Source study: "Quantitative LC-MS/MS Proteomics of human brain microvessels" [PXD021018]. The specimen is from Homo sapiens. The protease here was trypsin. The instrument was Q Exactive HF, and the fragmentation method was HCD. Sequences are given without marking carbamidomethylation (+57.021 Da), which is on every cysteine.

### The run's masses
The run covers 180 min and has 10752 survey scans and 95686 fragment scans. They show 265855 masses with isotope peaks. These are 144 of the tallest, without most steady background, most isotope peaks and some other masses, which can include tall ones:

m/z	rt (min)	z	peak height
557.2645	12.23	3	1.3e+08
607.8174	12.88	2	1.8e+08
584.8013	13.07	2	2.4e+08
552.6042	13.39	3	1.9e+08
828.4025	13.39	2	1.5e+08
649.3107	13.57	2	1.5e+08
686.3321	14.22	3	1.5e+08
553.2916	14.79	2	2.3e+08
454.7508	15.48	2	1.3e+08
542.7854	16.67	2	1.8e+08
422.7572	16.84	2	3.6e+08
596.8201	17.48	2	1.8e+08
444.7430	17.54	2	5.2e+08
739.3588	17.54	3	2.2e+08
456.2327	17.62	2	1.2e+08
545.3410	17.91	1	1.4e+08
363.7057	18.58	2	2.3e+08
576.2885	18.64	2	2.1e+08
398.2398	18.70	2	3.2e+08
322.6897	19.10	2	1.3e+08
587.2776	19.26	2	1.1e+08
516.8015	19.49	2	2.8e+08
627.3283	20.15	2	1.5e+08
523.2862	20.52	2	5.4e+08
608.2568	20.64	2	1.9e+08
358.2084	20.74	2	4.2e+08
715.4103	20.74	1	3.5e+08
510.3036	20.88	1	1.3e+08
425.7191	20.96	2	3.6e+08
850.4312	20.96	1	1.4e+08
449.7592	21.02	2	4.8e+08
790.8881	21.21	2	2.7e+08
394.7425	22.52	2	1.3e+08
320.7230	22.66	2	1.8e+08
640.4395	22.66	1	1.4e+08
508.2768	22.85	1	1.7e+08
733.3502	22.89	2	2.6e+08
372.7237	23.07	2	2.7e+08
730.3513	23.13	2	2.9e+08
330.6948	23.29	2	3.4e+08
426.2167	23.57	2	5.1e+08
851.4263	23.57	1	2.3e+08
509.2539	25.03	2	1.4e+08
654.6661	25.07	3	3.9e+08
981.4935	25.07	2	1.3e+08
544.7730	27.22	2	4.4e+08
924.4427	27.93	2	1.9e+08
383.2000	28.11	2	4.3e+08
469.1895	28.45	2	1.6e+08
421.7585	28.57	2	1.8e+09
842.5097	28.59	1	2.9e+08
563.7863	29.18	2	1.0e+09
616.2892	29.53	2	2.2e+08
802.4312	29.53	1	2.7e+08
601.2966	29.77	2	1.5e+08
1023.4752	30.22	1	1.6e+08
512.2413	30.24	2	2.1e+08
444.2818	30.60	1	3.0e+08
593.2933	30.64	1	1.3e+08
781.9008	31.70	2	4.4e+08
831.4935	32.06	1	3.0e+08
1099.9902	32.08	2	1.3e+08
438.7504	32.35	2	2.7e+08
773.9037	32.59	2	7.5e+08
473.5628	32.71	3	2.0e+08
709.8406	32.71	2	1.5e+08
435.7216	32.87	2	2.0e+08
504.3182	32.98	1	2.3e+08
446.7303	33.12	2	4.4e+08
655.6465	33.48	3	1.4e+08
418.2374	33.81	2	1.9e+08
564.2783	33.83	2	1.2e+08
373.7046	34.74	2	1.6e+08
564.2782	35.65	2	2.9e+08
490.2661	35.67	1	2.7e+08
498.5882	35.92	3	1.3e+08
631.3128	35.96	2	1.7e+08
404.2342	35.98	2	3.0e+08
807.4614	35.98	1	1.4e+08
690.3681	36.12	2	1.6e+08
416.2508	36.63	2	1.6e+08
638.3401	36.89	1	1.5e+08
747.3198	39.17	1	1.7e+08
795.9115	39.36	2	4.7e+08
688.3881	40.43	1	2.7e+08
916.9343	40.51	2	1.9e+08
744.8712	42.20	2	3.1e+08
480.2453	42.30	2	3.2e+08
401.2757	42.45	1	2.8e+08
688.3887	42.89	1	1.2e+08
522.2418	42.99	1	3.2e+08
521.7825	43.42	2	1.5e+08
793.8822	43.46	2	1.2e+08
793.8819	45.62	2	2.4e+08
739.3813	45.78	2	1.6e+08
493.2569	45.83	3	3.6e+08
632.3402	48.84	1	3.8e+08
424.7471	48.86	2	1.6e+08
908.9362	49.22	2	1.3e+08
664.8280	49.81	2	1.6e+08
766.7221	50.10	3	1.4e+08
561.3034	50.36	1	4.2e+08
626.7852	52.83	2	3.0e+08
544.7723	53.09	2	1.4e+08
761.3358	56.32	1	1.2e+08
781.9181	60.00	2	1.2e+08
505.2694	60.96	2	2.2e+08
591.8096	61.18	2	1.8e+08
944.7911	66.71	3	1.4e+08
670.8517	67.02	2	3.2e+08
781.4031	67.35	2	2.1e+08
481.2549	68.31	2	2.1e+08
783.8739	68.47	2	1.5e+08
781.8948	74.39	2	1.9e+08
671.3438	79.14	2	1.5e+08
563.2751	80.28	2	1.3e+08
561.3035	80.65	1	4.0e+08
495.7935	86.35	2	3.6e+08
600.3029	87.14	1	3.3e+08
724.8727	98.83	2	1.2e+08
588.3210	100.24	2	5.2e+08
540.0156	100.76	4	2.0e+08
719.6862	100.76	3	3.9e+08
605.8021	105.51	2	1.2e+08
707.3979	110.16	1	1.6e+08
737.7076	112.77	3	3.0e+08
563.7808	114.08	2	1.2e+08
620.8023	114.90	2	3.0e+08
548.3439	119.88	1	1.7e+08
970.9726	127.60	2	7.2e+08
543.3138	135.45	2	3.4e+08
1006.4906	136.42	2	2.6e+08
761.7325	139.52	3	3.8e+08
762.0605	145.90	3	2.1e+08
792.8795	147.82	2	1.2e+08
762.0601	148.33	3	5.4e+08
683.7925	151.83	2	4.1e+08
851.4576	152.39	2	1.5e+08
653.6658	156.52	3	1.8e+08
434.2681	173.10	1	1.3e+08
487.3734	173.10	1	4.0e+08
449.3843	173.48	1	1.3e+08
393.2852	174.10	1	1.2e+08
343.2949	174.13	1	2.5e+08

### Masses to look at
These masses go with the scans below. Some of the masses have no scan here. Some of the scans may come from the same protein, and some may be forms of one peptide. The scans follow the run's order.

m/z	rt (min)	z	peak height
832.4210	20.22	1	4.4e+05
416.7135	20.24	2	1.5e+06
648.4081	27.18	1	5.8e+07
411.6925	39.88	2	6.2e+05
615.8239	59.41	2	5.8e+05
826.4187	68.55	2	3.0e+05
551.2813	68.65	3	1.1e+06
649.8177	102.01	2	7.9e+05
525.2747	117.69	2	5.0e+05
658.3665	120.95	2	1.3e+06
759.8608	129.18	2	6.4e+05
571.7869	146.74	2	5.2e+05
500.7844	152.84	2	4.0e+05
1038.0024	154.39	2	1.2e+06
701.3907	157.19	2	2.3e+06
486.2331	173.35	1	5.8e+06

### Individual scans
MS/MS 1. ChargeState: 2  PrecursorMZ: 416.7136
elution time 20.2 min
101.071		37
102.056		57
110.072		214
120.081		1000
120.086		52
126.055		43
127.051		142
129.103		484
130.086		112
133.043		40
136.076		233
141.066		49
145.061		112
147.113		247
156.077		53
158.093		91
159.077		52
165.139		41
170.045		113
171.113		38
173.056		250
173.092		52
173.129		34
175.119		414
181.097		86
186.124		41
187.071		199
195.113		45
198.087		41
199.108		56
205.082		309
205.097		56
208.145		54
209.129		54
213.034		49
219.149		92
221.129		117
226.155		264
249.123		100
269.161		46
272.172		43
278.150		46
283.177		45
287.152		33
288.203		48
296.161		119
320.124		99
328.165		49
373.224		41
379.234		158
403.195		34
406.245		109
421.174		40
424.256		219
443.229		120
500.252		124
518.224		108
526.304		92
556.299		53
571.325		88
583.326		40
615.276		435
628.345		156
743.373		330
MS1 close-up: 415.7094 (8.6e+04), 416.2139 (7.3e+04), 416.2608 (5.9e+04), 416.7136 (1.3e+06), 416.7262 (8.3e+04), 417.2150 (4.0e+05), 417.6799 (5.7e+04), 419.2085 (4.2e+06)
Fragment annotation: 205.082 (y2 +DA) | 226.155 (b2 +KP) | 424.256 (b4 +PT) | 571.325 (b5 +F) | 628.345 (b6 +G) | 743.373 (b7 +D) | 187.071 (y2-H2O) | 208.145 (b2-H2O) | 209.129 (b2-NH3) | 406.245 (b4-H2O) | 278.150 (internal-PPT-H2O) | 296.161 (internal-PPT) | 320.124 (internal-FGD) | 403.195 (internal-PTFG) | 421.174 (internal-TFGD) | 443.229 (internal-PPTF) | 500.252 (internal-PPTFG) | 518.224 (internal-PTFGD) | 615.276 (internal-PPTFGD) | 120.081 (Imm-F)
Proposed sequence: KPPTFGDA
ID confidence: secure
Protein: ATP synthase F(1) complex subunit gamma, mitochondrial (ATP5F1C, P36542)

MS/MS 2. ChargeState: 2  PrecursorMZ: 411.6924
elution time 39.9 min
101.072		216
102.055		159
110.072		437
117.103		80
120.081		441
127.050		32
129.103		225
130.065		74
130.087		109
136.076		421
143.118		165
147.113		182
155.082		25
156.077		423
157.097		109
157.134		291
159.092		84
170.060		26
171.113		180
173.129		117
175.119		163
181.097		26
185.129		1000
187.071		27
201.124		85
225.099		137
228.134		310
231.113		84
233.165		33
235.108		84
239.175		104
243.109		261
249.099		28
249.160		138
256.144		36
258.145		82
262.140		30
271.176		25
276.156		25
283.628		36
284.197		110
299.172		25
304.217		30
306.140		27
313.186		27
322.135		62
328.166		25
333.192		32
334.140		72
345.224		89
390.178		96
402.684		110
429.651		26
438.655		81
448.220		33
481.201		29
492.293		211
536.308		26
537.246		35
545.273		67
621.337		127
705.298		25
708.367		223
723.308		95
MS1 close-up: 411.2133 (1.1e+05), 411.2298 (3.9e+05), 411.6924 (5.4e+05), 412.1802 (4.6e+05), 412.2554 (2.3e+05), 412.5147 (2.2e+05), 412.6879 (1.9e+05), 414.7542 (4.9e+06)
Fragment annotation: 156.077 (y1 +H) | 243.109 (y2 +S) | 390.178 (y3 +F) | 537.246 (y4 +F) | 723.308 (y6 +GE) | 157.097 (b2 +VG) | 225.099 (y2-H2O) | 705.298 (y6-H2O) | 129.103 (a2) | 258.145 (a3) | 402.684 (precursor-H2O^2) | 334.140 (internal-GEF) | 102.055 (Imm-E) | 110.072 (Imm-H) | 120.081 (Imm-F)
Proposed sequence: VGEFFSH
ID confidence: secure
Protein: Phosphatidylinositol-3-phosphatase SAC1 (SACM1L, Q9NTJ5)

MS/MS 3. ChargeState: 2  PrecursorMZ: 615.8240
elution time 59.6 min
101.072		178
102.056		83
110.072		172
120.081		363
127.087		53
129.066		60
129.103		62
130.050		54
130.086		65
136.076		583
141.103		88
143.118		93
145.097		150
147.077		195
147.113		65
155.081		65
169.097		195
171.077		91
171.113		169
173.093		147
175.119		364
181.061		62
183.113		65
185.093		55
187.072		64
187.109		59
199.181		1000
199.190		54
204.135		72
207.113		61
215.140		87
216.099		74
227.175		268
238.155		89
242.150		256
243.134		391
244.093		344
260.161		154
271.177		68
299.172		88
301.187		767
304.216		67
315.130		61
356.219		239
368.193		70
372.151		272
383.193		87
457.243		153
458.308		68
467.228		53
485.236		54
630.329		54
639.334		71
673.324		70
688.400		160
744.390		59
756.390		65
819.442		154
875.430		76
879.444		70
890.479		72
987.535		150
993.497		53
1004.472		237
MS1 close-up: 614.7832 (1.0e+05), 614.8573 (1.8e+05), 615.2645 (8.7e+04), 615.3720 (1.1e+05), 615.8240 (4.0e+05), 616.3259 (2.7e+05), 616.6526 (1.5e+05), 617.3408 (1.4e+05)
Fragment annotation: 147.113 (y1 +K) | 204.135 (y2 +G) | 301.187 (y3 +P) | 744.390 (y7) | 875.430 (y8 +M) | 1004.472 (y9 +E) | 227.175 (b2 +LI) | 356.219 (b3 +E) | 129.103 (y1-H2O) | 130.086 (y1-NH3) | 187.109 (y2-NH3) | 199.181 (a2) | 101.072 (Imm-Q) | 102.056 (Imm-E)
Proposed sequence: LIEMDSQLPGK
ID confidence: secure
Protein: Rabankyrin-5 (ANKFY1, Q9P2R3)

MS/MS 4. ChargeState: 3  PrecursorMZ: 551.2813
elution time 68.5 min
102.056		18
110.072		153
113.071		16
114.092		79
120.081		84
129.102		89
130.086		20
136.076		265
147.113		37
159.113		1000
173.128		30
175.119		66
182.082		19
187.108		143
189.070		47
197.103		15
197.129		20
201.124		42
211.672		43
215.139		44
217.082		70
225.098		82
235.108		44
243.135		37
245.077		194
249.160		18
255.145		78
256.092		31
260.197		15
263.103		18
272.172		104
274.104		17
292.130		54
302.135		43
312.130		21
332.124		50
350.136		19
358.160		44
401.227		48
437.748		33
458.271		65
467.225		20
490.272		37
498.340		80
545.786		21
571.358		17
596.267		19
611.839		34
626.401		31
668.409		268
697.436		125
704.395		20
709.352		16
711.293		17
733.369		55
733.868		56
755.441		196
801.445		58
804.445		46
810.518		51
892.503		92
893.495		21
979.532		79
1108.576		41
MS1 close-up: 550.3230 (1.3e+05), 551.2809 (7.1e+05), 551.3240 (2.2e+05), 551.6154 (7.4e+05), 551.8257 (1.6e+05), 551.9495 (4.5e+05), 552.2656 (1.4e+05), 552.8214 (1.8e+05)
Fragment annotation: 175.119 (y1 +R) | 272.172 (y2 +P) | 458.271 (y4 +SV) | 571.358 (y5 +L) | 668.409 (y6 +P) | 755.441 (y7 +S) | 892.503 (y8 +H) | 979.532 (y9 +S) | 490.272 (y9^2) | 1108.576 (y10 +E) | 733.369 (y13^2 +DEL) | 187.108 (b2 +SV) | 302.135 (b3 +D) | 255.145 (y2-NH3) | 437.748 (y8-H2O^2) | 545.786 (y10-H2O^2) | 159.113 (a2) | 173.128 (internal-LS-CO) | 197.103 (internal-SH-CO) | 197.129 (internal-VP) | 201.124 (internal-LS) | 215.139 (internal-EL-CO) | 217.082 (internal-ES) | 225.098 (internal-SH) | 243.135 (internal-EL) | 245.077 (internal-DE) | 312.130 (internal-SHS) | 358.160 (internal-DEL) | 467.225 (internal-LESH) | 102.056 (Imm-E) | 110.072 (Imm-H) | 733.868 (y13^2 iso1)
Proposed sequence: SVDELESHSPLSVPR
ID confidence: secure
Protein: Phosphatidylinositol-3-phosphatase SAC1 (SACM1L, Q9NTJ5)

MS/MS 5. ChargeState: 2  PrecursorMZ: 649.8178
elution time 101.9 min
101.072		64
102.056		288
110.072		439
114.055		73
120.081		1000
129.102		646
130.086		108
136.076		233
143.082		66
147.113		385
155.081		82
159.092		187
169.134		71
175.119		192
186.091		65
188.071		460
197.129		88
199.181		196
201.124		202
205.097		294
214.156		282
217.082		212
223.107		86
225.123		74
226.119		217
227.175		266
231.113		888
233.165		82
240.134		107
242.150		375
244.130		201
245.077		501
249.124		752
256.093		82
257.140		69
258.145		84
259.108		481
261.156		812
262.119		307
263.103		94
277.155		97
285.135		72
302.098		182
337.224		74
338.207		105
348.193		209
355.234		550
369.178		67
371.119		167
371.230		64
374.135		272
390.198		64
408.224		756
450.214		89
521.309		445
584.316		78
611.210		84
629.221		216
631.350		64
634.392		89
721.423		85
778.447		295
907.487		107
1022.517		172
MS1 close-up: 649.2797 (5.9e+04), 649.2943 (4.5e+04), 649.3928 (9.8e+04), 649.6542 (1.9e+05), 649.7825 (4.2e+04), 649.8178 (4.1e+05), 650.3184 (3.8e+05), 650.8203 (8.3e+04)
Fragment annotation: 147.113 (y1 +K) | 261.156 (y2 +N) | 408.224 (y3 +F) | 521.309 (y4 +I) | 634.392 (y5 +I) | 721.423 (y6 +S) | 778.447 (y7 +G) | 907.487 (y8 +E) | 1022.517 (y9 +D) | 129.102 (y1-H2O) | 130.086 (y1-NH3) | 244.130 (y2-NH3) | 259.108 (b2-H2O) | 374.135 (b3-H2O) | 102.056 (a1) | 249.124 (a2) | 199.181 (internal-II-CO) | 201.124 (internal-SI) | 217.082 (internal-DE-CO) | 227.175 (internal-II) | 240.134 (internal-GSI-H2O) | 245.077 (internal-DE) | 258.145 (internal-GSI) | 262.119 (internal-FN) | 263.103 (internal-FD) | 302.098 (internal-DEG) | 371.230 (internal-GSII) | 120.081 (Imm-F)
Proposed sequence: EFDEGSIIFNK
ID confidence: secure
Protein: ATP synthase F(1) complex subunit gamma, mitochondrial (ATP5F1C, P36542)

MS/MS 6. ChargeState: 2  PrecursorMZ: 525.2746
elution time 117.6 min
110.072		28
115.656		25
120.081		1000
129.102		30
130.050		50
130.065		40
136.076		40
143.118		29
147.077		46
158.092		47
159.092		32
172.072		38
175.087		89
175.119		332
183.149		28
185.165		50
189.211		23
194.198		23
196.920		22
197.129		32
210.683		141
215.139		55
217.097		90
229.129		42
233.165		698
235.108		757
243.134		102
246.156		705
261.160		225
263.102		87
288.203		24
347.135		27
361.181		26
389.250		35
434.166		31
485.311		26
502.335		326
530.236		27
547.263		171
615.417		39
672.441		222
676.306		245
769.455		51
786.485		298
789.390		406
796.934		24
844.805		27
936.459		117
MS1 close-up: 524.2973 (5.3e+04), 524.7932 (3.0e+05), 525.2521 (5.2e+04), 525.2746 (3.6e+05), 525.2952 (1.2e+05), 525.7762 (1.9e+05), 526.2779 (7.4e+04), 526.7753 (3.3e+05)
Fragment annotation: 175.119 (y1 +R) | 246.156 (y2 +A) | 361.181 (y3 +D) | 547.263 (y4 +W) | 676.306 (y5 +E) | 789.390 (y6 +L) | 936.459 (y7 +F) | 261.160 (b2 +LF) | 158.092 (y1-NH3) | 229.129 (y2-NH3) | 530.236 (y4-NH3) | 233.165 (a2) | 215.139 (internal-LE-CO) | 243.134 (internal-LE) | 120.081 (Imm-F) | 159.092 (Imm-W)
Proposed sequence: LFLEWDAR
ID confidence: secure
Protein: NADH dehydrogenase [ubiquinone] 1 alpha subcomplex subunit 9, mitochondrial (NDUFA9, Q16795)

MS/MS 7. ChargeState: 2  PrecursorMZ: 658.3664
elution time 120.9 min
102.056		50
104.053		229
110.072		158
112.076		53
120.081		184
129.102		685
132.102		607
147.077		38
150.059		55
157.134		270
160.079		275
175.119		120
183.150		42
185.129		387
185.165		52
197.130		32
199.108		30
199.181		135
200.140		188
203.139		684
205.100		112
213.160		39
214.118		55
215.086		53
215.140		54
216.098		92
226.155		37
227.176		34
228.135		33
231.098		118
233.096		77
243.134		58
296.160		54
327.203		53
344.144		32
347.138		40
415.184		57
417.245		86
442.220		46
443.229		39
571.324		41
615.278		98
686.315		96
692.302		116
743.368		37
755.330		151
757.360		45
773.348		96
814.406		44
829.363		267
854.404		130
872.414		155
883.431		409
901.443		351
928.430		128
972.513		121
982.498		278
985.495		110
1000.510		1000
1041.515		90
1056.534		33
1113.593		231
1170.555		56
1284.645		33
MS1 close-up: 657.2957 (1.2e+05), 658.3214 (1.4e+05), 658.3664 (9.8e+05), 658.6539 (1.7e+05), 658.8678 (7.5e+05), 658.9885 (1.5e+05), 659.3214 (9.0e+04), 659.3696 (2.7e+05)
Relative to scan 1, this peptide measures about 483.31 Da heavier. The peaks in common include that scan's b2, b5 and b7.
Fragment annotation: 132.102 (y1 +L) | 203.139 (y2 +A) | 226.155 (b2 +KP) | 571.324 (b5 +PTF) | 743.368 (b7 +GD) | 814.406 (b8 +A) | 901.443 (b9 +S) | 1000.510 (b10 +V) | 1113.593 (b11 +I) | 185.129 (y2-H2O) | 883.431 (b9-H2O) | 442.220 (b9-H2O^2) | 982.498 (b10-H2O) | 972.513 (a10) | 185.165 (internal-VI-CO) | 199.108 (internal-PT) | 213.160 (internal-VI) | 296.160 (internal-PPT) | 443.229 (internal-PPTF) | 615.278 (internal-PPTFGD) | 120.081 (Imm-F)
Proposed sequence: KPPTFGDASVIAL
ID confidence: secure
Protein: ATP synthase F(1) complex subunit gamma, mitochondrial (ATP5F1C, P36542)

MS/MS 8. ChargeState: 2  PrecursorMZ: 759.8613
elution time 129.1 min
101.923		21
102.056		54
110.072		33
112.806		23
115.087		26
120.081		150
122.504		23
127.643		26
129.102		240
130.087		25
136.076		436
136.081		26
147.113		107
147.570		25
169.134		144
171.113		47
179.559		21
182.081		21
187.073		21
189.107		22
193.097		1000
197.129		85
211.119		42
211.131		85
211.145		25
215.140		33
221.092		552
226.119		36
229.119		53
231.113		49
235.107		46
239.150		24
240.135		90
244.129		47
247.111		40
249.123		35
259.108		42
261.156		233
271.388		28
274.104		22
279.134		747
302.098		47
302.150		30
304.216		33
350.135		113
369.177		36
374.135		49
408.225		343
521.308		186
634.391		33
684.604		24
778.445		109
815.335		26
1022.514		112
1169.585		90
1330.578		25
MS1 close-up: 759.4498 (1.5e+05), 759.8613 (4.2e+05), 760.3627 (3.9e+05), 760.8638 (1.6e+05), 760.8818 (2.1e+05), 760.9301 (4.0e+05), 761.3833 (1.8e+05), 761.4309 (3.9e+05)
Against scan 5, the neutral mass is about 220.09 Da heavier. Recurring here: that scan's y1, y2, y3, y4, y5, y7 and y9.
Fragment annotation: 147.113 (y1 +K) | 261.156 (y2 +N) | 408.225 (y3 +F) | 521.308 (y4 +I) | 634.391 (y5 +I) | 778.445 (y7 +GS) | 1022.514 (y9 +DE) | 1169.585 (y10 +F) | 221.092 (b2 +GY) | 350.135 (b3 +E) | 129.102 (y1-H2O) | 130.087 (y1-NH3) | 244.129 (y2-NH3) | 193.097 (a2) | 187.073 (internal-EG) | 274.104 (internal-EGS) | 302.098 (internal-DEG) | 102.056 (Imm-E) | 120.081 (Imm-F) | 136.076 (Imm-Y)
Proposed sequence: GYEFDEGSIIFNK
ID confidence: secure
Protein: ATP synthase F(1) complex subunit gamma, mitochondrial (ATP5F1C, P36542)

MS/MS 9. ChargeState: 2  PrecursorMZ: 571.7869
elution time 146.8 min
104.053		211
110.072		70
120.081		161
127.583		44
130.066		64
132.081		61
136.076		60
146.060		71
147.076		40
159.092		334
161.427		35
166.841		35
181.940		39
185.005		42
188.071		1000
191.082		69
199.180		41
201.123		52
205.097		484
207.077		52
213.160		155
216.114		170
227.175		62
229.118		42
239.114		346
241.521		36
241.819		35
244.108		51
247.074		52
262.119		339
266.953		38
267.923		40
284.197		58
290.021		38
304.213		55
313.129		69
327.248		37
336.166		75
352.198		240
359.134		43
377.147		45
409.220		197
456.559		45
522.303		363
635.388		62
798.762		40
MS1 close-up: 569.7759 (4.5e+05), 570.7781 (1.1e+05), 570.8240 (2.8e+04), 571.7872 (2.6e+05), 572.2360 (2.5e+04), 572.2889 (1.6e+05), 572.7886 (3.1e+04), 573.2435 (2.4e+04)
Fragment annotation: 205.097 (y1 +W) | 262.119 (y2 +G) | 377.147 (y3 +D) | 239.114 (b2 +TH) | 352.198 (b3 +L) | 409.220 (b4 +G) | 522.303 (b5 +L) | 635.388 (b6 +I) | 244.108 (y2-H2O) | 359.134 (y3-H2O) | 199.180 (internal-LI-CO) | 227.175 (internal-LI) | 247.074 (internal-MD) | 284.197 (internal-LGL) | 104.053 (Imm-M) | 110.072 (Imm-H) | 159.092 (Imm-W)
Proposed sequence: THLGLIMDGW
ID confidence: secure
Protein: Phosphatidylinositol-3-phosphatase SAC1 (SACM1L, Q9NTJ5)

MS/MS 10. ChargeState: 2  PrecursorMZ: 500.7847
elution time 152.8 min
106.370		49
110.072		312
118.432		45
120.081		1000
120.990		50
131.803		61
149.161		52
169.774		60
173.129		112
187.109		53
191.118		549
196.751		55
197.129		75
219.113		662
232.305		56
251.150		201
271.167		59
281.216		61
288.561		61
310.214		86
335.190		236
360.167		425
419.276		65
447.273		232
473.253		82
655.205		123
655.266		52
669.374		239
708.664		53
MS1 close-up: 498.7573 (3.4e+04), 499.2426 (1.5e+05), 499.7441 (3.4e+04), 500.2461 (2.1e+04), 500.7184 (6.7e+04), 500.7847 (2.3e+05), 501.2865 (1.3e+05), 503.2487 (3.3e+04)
Fragment annotation: 360.167 (y3 +HGF) | 473.253 (y4 +L) | 669.374 (y6 +PV) | 335.190 (y6^2) | 219.113 (b2 +FA) | 191.118 (a2) | 197.129 (internal-PV) | 251.150 (internal-LH) | 310.214 (internal-LPV) | 447.273 (internal-PVLH) | 110.072 (Imm-H) | 120.081 (Imm-F)
Proposed sequence: FALPVLHGF
ID confidence: secure
Protein: Phosphatidylinositol-3-phosphatase SAC1 (SACM1L, Q9NTJ5)

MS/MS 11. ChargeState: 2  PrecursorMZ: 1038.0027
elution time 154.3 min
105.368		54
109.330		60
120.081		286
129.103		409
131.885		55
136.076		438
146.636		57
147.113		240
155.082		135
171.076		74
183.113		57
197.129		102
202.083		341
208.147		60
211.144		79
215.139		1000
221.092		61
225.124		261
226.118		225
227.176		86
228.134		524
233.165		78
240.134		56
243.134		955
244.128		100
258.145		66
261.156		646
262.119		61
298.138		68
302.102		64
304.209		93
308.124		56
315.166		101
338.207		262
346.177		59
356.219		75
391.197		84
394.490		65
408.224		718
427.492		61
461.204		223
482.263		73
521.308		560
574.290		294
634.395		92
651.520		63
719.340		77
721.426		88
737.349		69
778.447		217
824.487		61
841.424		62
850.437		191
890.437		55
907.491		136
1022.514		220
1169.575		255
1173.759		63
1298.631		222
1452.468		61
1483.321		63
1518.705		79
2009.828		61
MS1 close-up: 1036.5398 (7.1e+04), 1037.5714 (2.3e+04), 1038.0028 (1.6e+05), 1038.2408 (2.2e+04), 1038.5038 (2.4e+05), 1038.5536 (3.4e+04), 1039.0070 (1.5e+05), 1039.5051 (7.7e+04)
Relative to scan 8, the neutral mass is about 556.28 Da heavier. The peaks in common include scan 8's y1, y2, y3, y4, y5, y7, y9 and y10.
Fragment annotation: 147.113 (y1 +K) | 261.156 (y2 +N) | 408.224 (y3 +F) | 521.308 (y4 +I) | 634.395 (y5 +I) | 721.426 (y6 +S) | 778.447 (y7 +G) | 907.491 (y8 +E) | 1022.514 (y9 +D) | 1169.575 (y10 +F) | 1298.631 (y11 +E) | 1518.705 (y13 +GY) | 243.134 (b2 +EL) | 356.219 (b3 +L) | 129.103 (y1-H2O) | 244.128 (y2-NH3) | 391.197 (y3-NH3) | 225.124 (b2-H2O) | 338.207 (b3-H2O) | 215.139 (a2) | 202.083 (internal-NS) | 221.092 (internal-GY) | 227.176 (internal-LL) | 228.134 (internal-LN) | 240.134 (internal-GSI-H2O) | 258.145 (internal-GSI) | 262.119 (internal-FN) | 308.124 (internal-SGY) | 315.166 (internal-LNS) | 120.081 (Imm-F) | 136.076 (Imm-Y)
Proposed sequence: ELLNSGYEFDEGSIIFNK
ID confidence: secure
Protein: ATP synthase F(1) complex subunit gamma, mitochondrial (ATP5F1C, P36542)

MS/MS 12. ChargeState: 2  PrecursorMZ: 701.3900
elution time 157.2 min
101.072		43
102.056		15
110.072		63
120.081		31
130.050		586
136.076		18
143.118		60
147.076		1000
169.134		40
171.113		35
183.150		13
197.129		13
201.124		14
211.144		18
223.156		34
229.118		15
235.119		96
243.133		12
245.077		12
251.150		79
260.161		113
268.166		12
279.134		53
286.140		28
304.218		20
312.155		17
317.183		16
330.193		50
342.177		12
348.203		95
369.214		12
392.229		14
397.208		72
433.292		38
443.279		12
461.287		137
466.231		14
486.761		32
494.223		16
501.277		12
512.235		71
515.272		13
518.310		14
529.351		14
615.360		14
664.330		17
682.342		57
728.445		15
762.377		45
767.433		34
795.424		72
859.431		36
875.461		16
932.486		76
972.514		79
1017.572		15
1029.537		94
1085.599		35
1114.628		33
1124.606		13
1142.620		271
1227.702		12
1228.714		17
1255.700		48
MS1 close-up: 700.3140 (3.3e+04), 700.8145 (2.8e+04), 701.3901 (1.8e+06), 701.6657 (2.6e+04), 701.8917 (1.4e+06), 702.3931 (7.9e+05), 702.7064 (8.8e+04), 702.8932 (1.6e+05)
Fragment annotation: 147.076 (y1 +Q) | 260.161 (y2 +I) | 317.183 (y3 +G) | 211.144 (b2 +LP) | 348.203 (b3 +H) | 461.287 (b4 +L) | 615.360 (b6 +PG) | 728.445 (b7 +L) | 972.514 (b9 +ED) | 486.761 (b9^2) | 1085.599 (b10 +L) | 1142.620 (b11 +G) | 1255.700 (b12 +I) | 130.050 (y1-NH3) | 243.133 (y2-NH3) | 330.193 (b3-H2O) | 443.279 (b4-H2O) | 1124.606 (b11-H2O) | 183.150 (a2) | 433.292 (a4) | 1114.628 (a11) | 1227.702 (a12) | 143.118 (internal-GL-CO) | 171.113 (internal-GL) | 201.124 (internal-DL-CO) | 223.156 (internal-HL-CO) | 229.118 (internal-DL) | 235.119 (internal-PH) | 245.077 (internal-ED) | 251.150 (internal-HL) | 268.166 (internal-LPG) | 286.140 (internal-DLG) | 397.208 (internal-PGLE) | 512.235 (internal-PGLED) | 101.072 (Imm-Q) | 102.056 (Imm-E) | 110.072 (Imm-H) | 1228.714 (a12 iso1)
Proposed sequence: LPHLPGLEDLGIQ
ID confidence: secure
Protein: NADH dehydrogenase [ubiquinone] 1 alpha subcomplex subunit 9, mitochondrial (NDUFA9, Q16795)

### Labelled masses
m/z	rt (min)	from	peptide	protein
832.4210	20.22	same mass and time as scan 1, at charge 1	KPPTFGDA	ATP5F1C
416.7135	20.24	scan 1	KPPTFGDA	ATP5F1C
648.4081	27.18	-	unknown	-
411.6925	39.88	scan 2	VGEFFSH	SACM1L
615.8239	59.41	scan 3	LIEMDSQLPGK	ANKFY1
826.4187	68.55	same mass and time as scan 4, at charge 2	SVDELESHSPLSVPR	SACM1L
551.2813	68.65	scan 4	SVDELESHSPLSVPR	SACM1L
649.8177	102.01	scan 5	EFDEGSIIFNK	ATP5F1C
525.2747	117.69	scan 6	LFLEWDAR	NDUFA9
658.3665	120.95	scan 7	KPPTFGDASVIAL	ATP5F1C
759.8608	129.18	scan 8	GYEFDEGSIIFNK	ATP5F1C
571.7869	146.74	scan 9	THLGLIMDGW	SACM1L
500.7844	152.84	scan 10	FALPVLHGF	SACM1L
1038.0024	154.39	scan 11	ELLNSGYEFDEGSIIFNK	ATP5F1C
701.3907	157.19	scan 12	LPHLPGLEDLGIQ	NDUFA9
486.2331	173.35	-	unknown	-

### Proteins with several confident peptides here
- Scans 1, 5, 7, 8 and 11: 5 peptides of ATP synthase F(1) complex subunit gamma, mitochondrial (ATP5F1C, P36542). These scans cover residues 159-189 of its 298 residues.
- Scans 2, 4, 9 and 10: 4 peptides of Phosphatidylinositol-3-phosphatase SAC1 (SACM1L, Q9NTJ5). These scans cover residues 81-87, 185-193, 466-475 and 503-517 of its 587 residues.
- Scans 6 and 12: 2 peptides of NADH dehydrogenase [ubiquinone] 1 alpha subcomplex subunit 9, mitochondrial (NDUFA9, Q16795). These scans cover residues 104-111 and 329-341 of its 377 residues.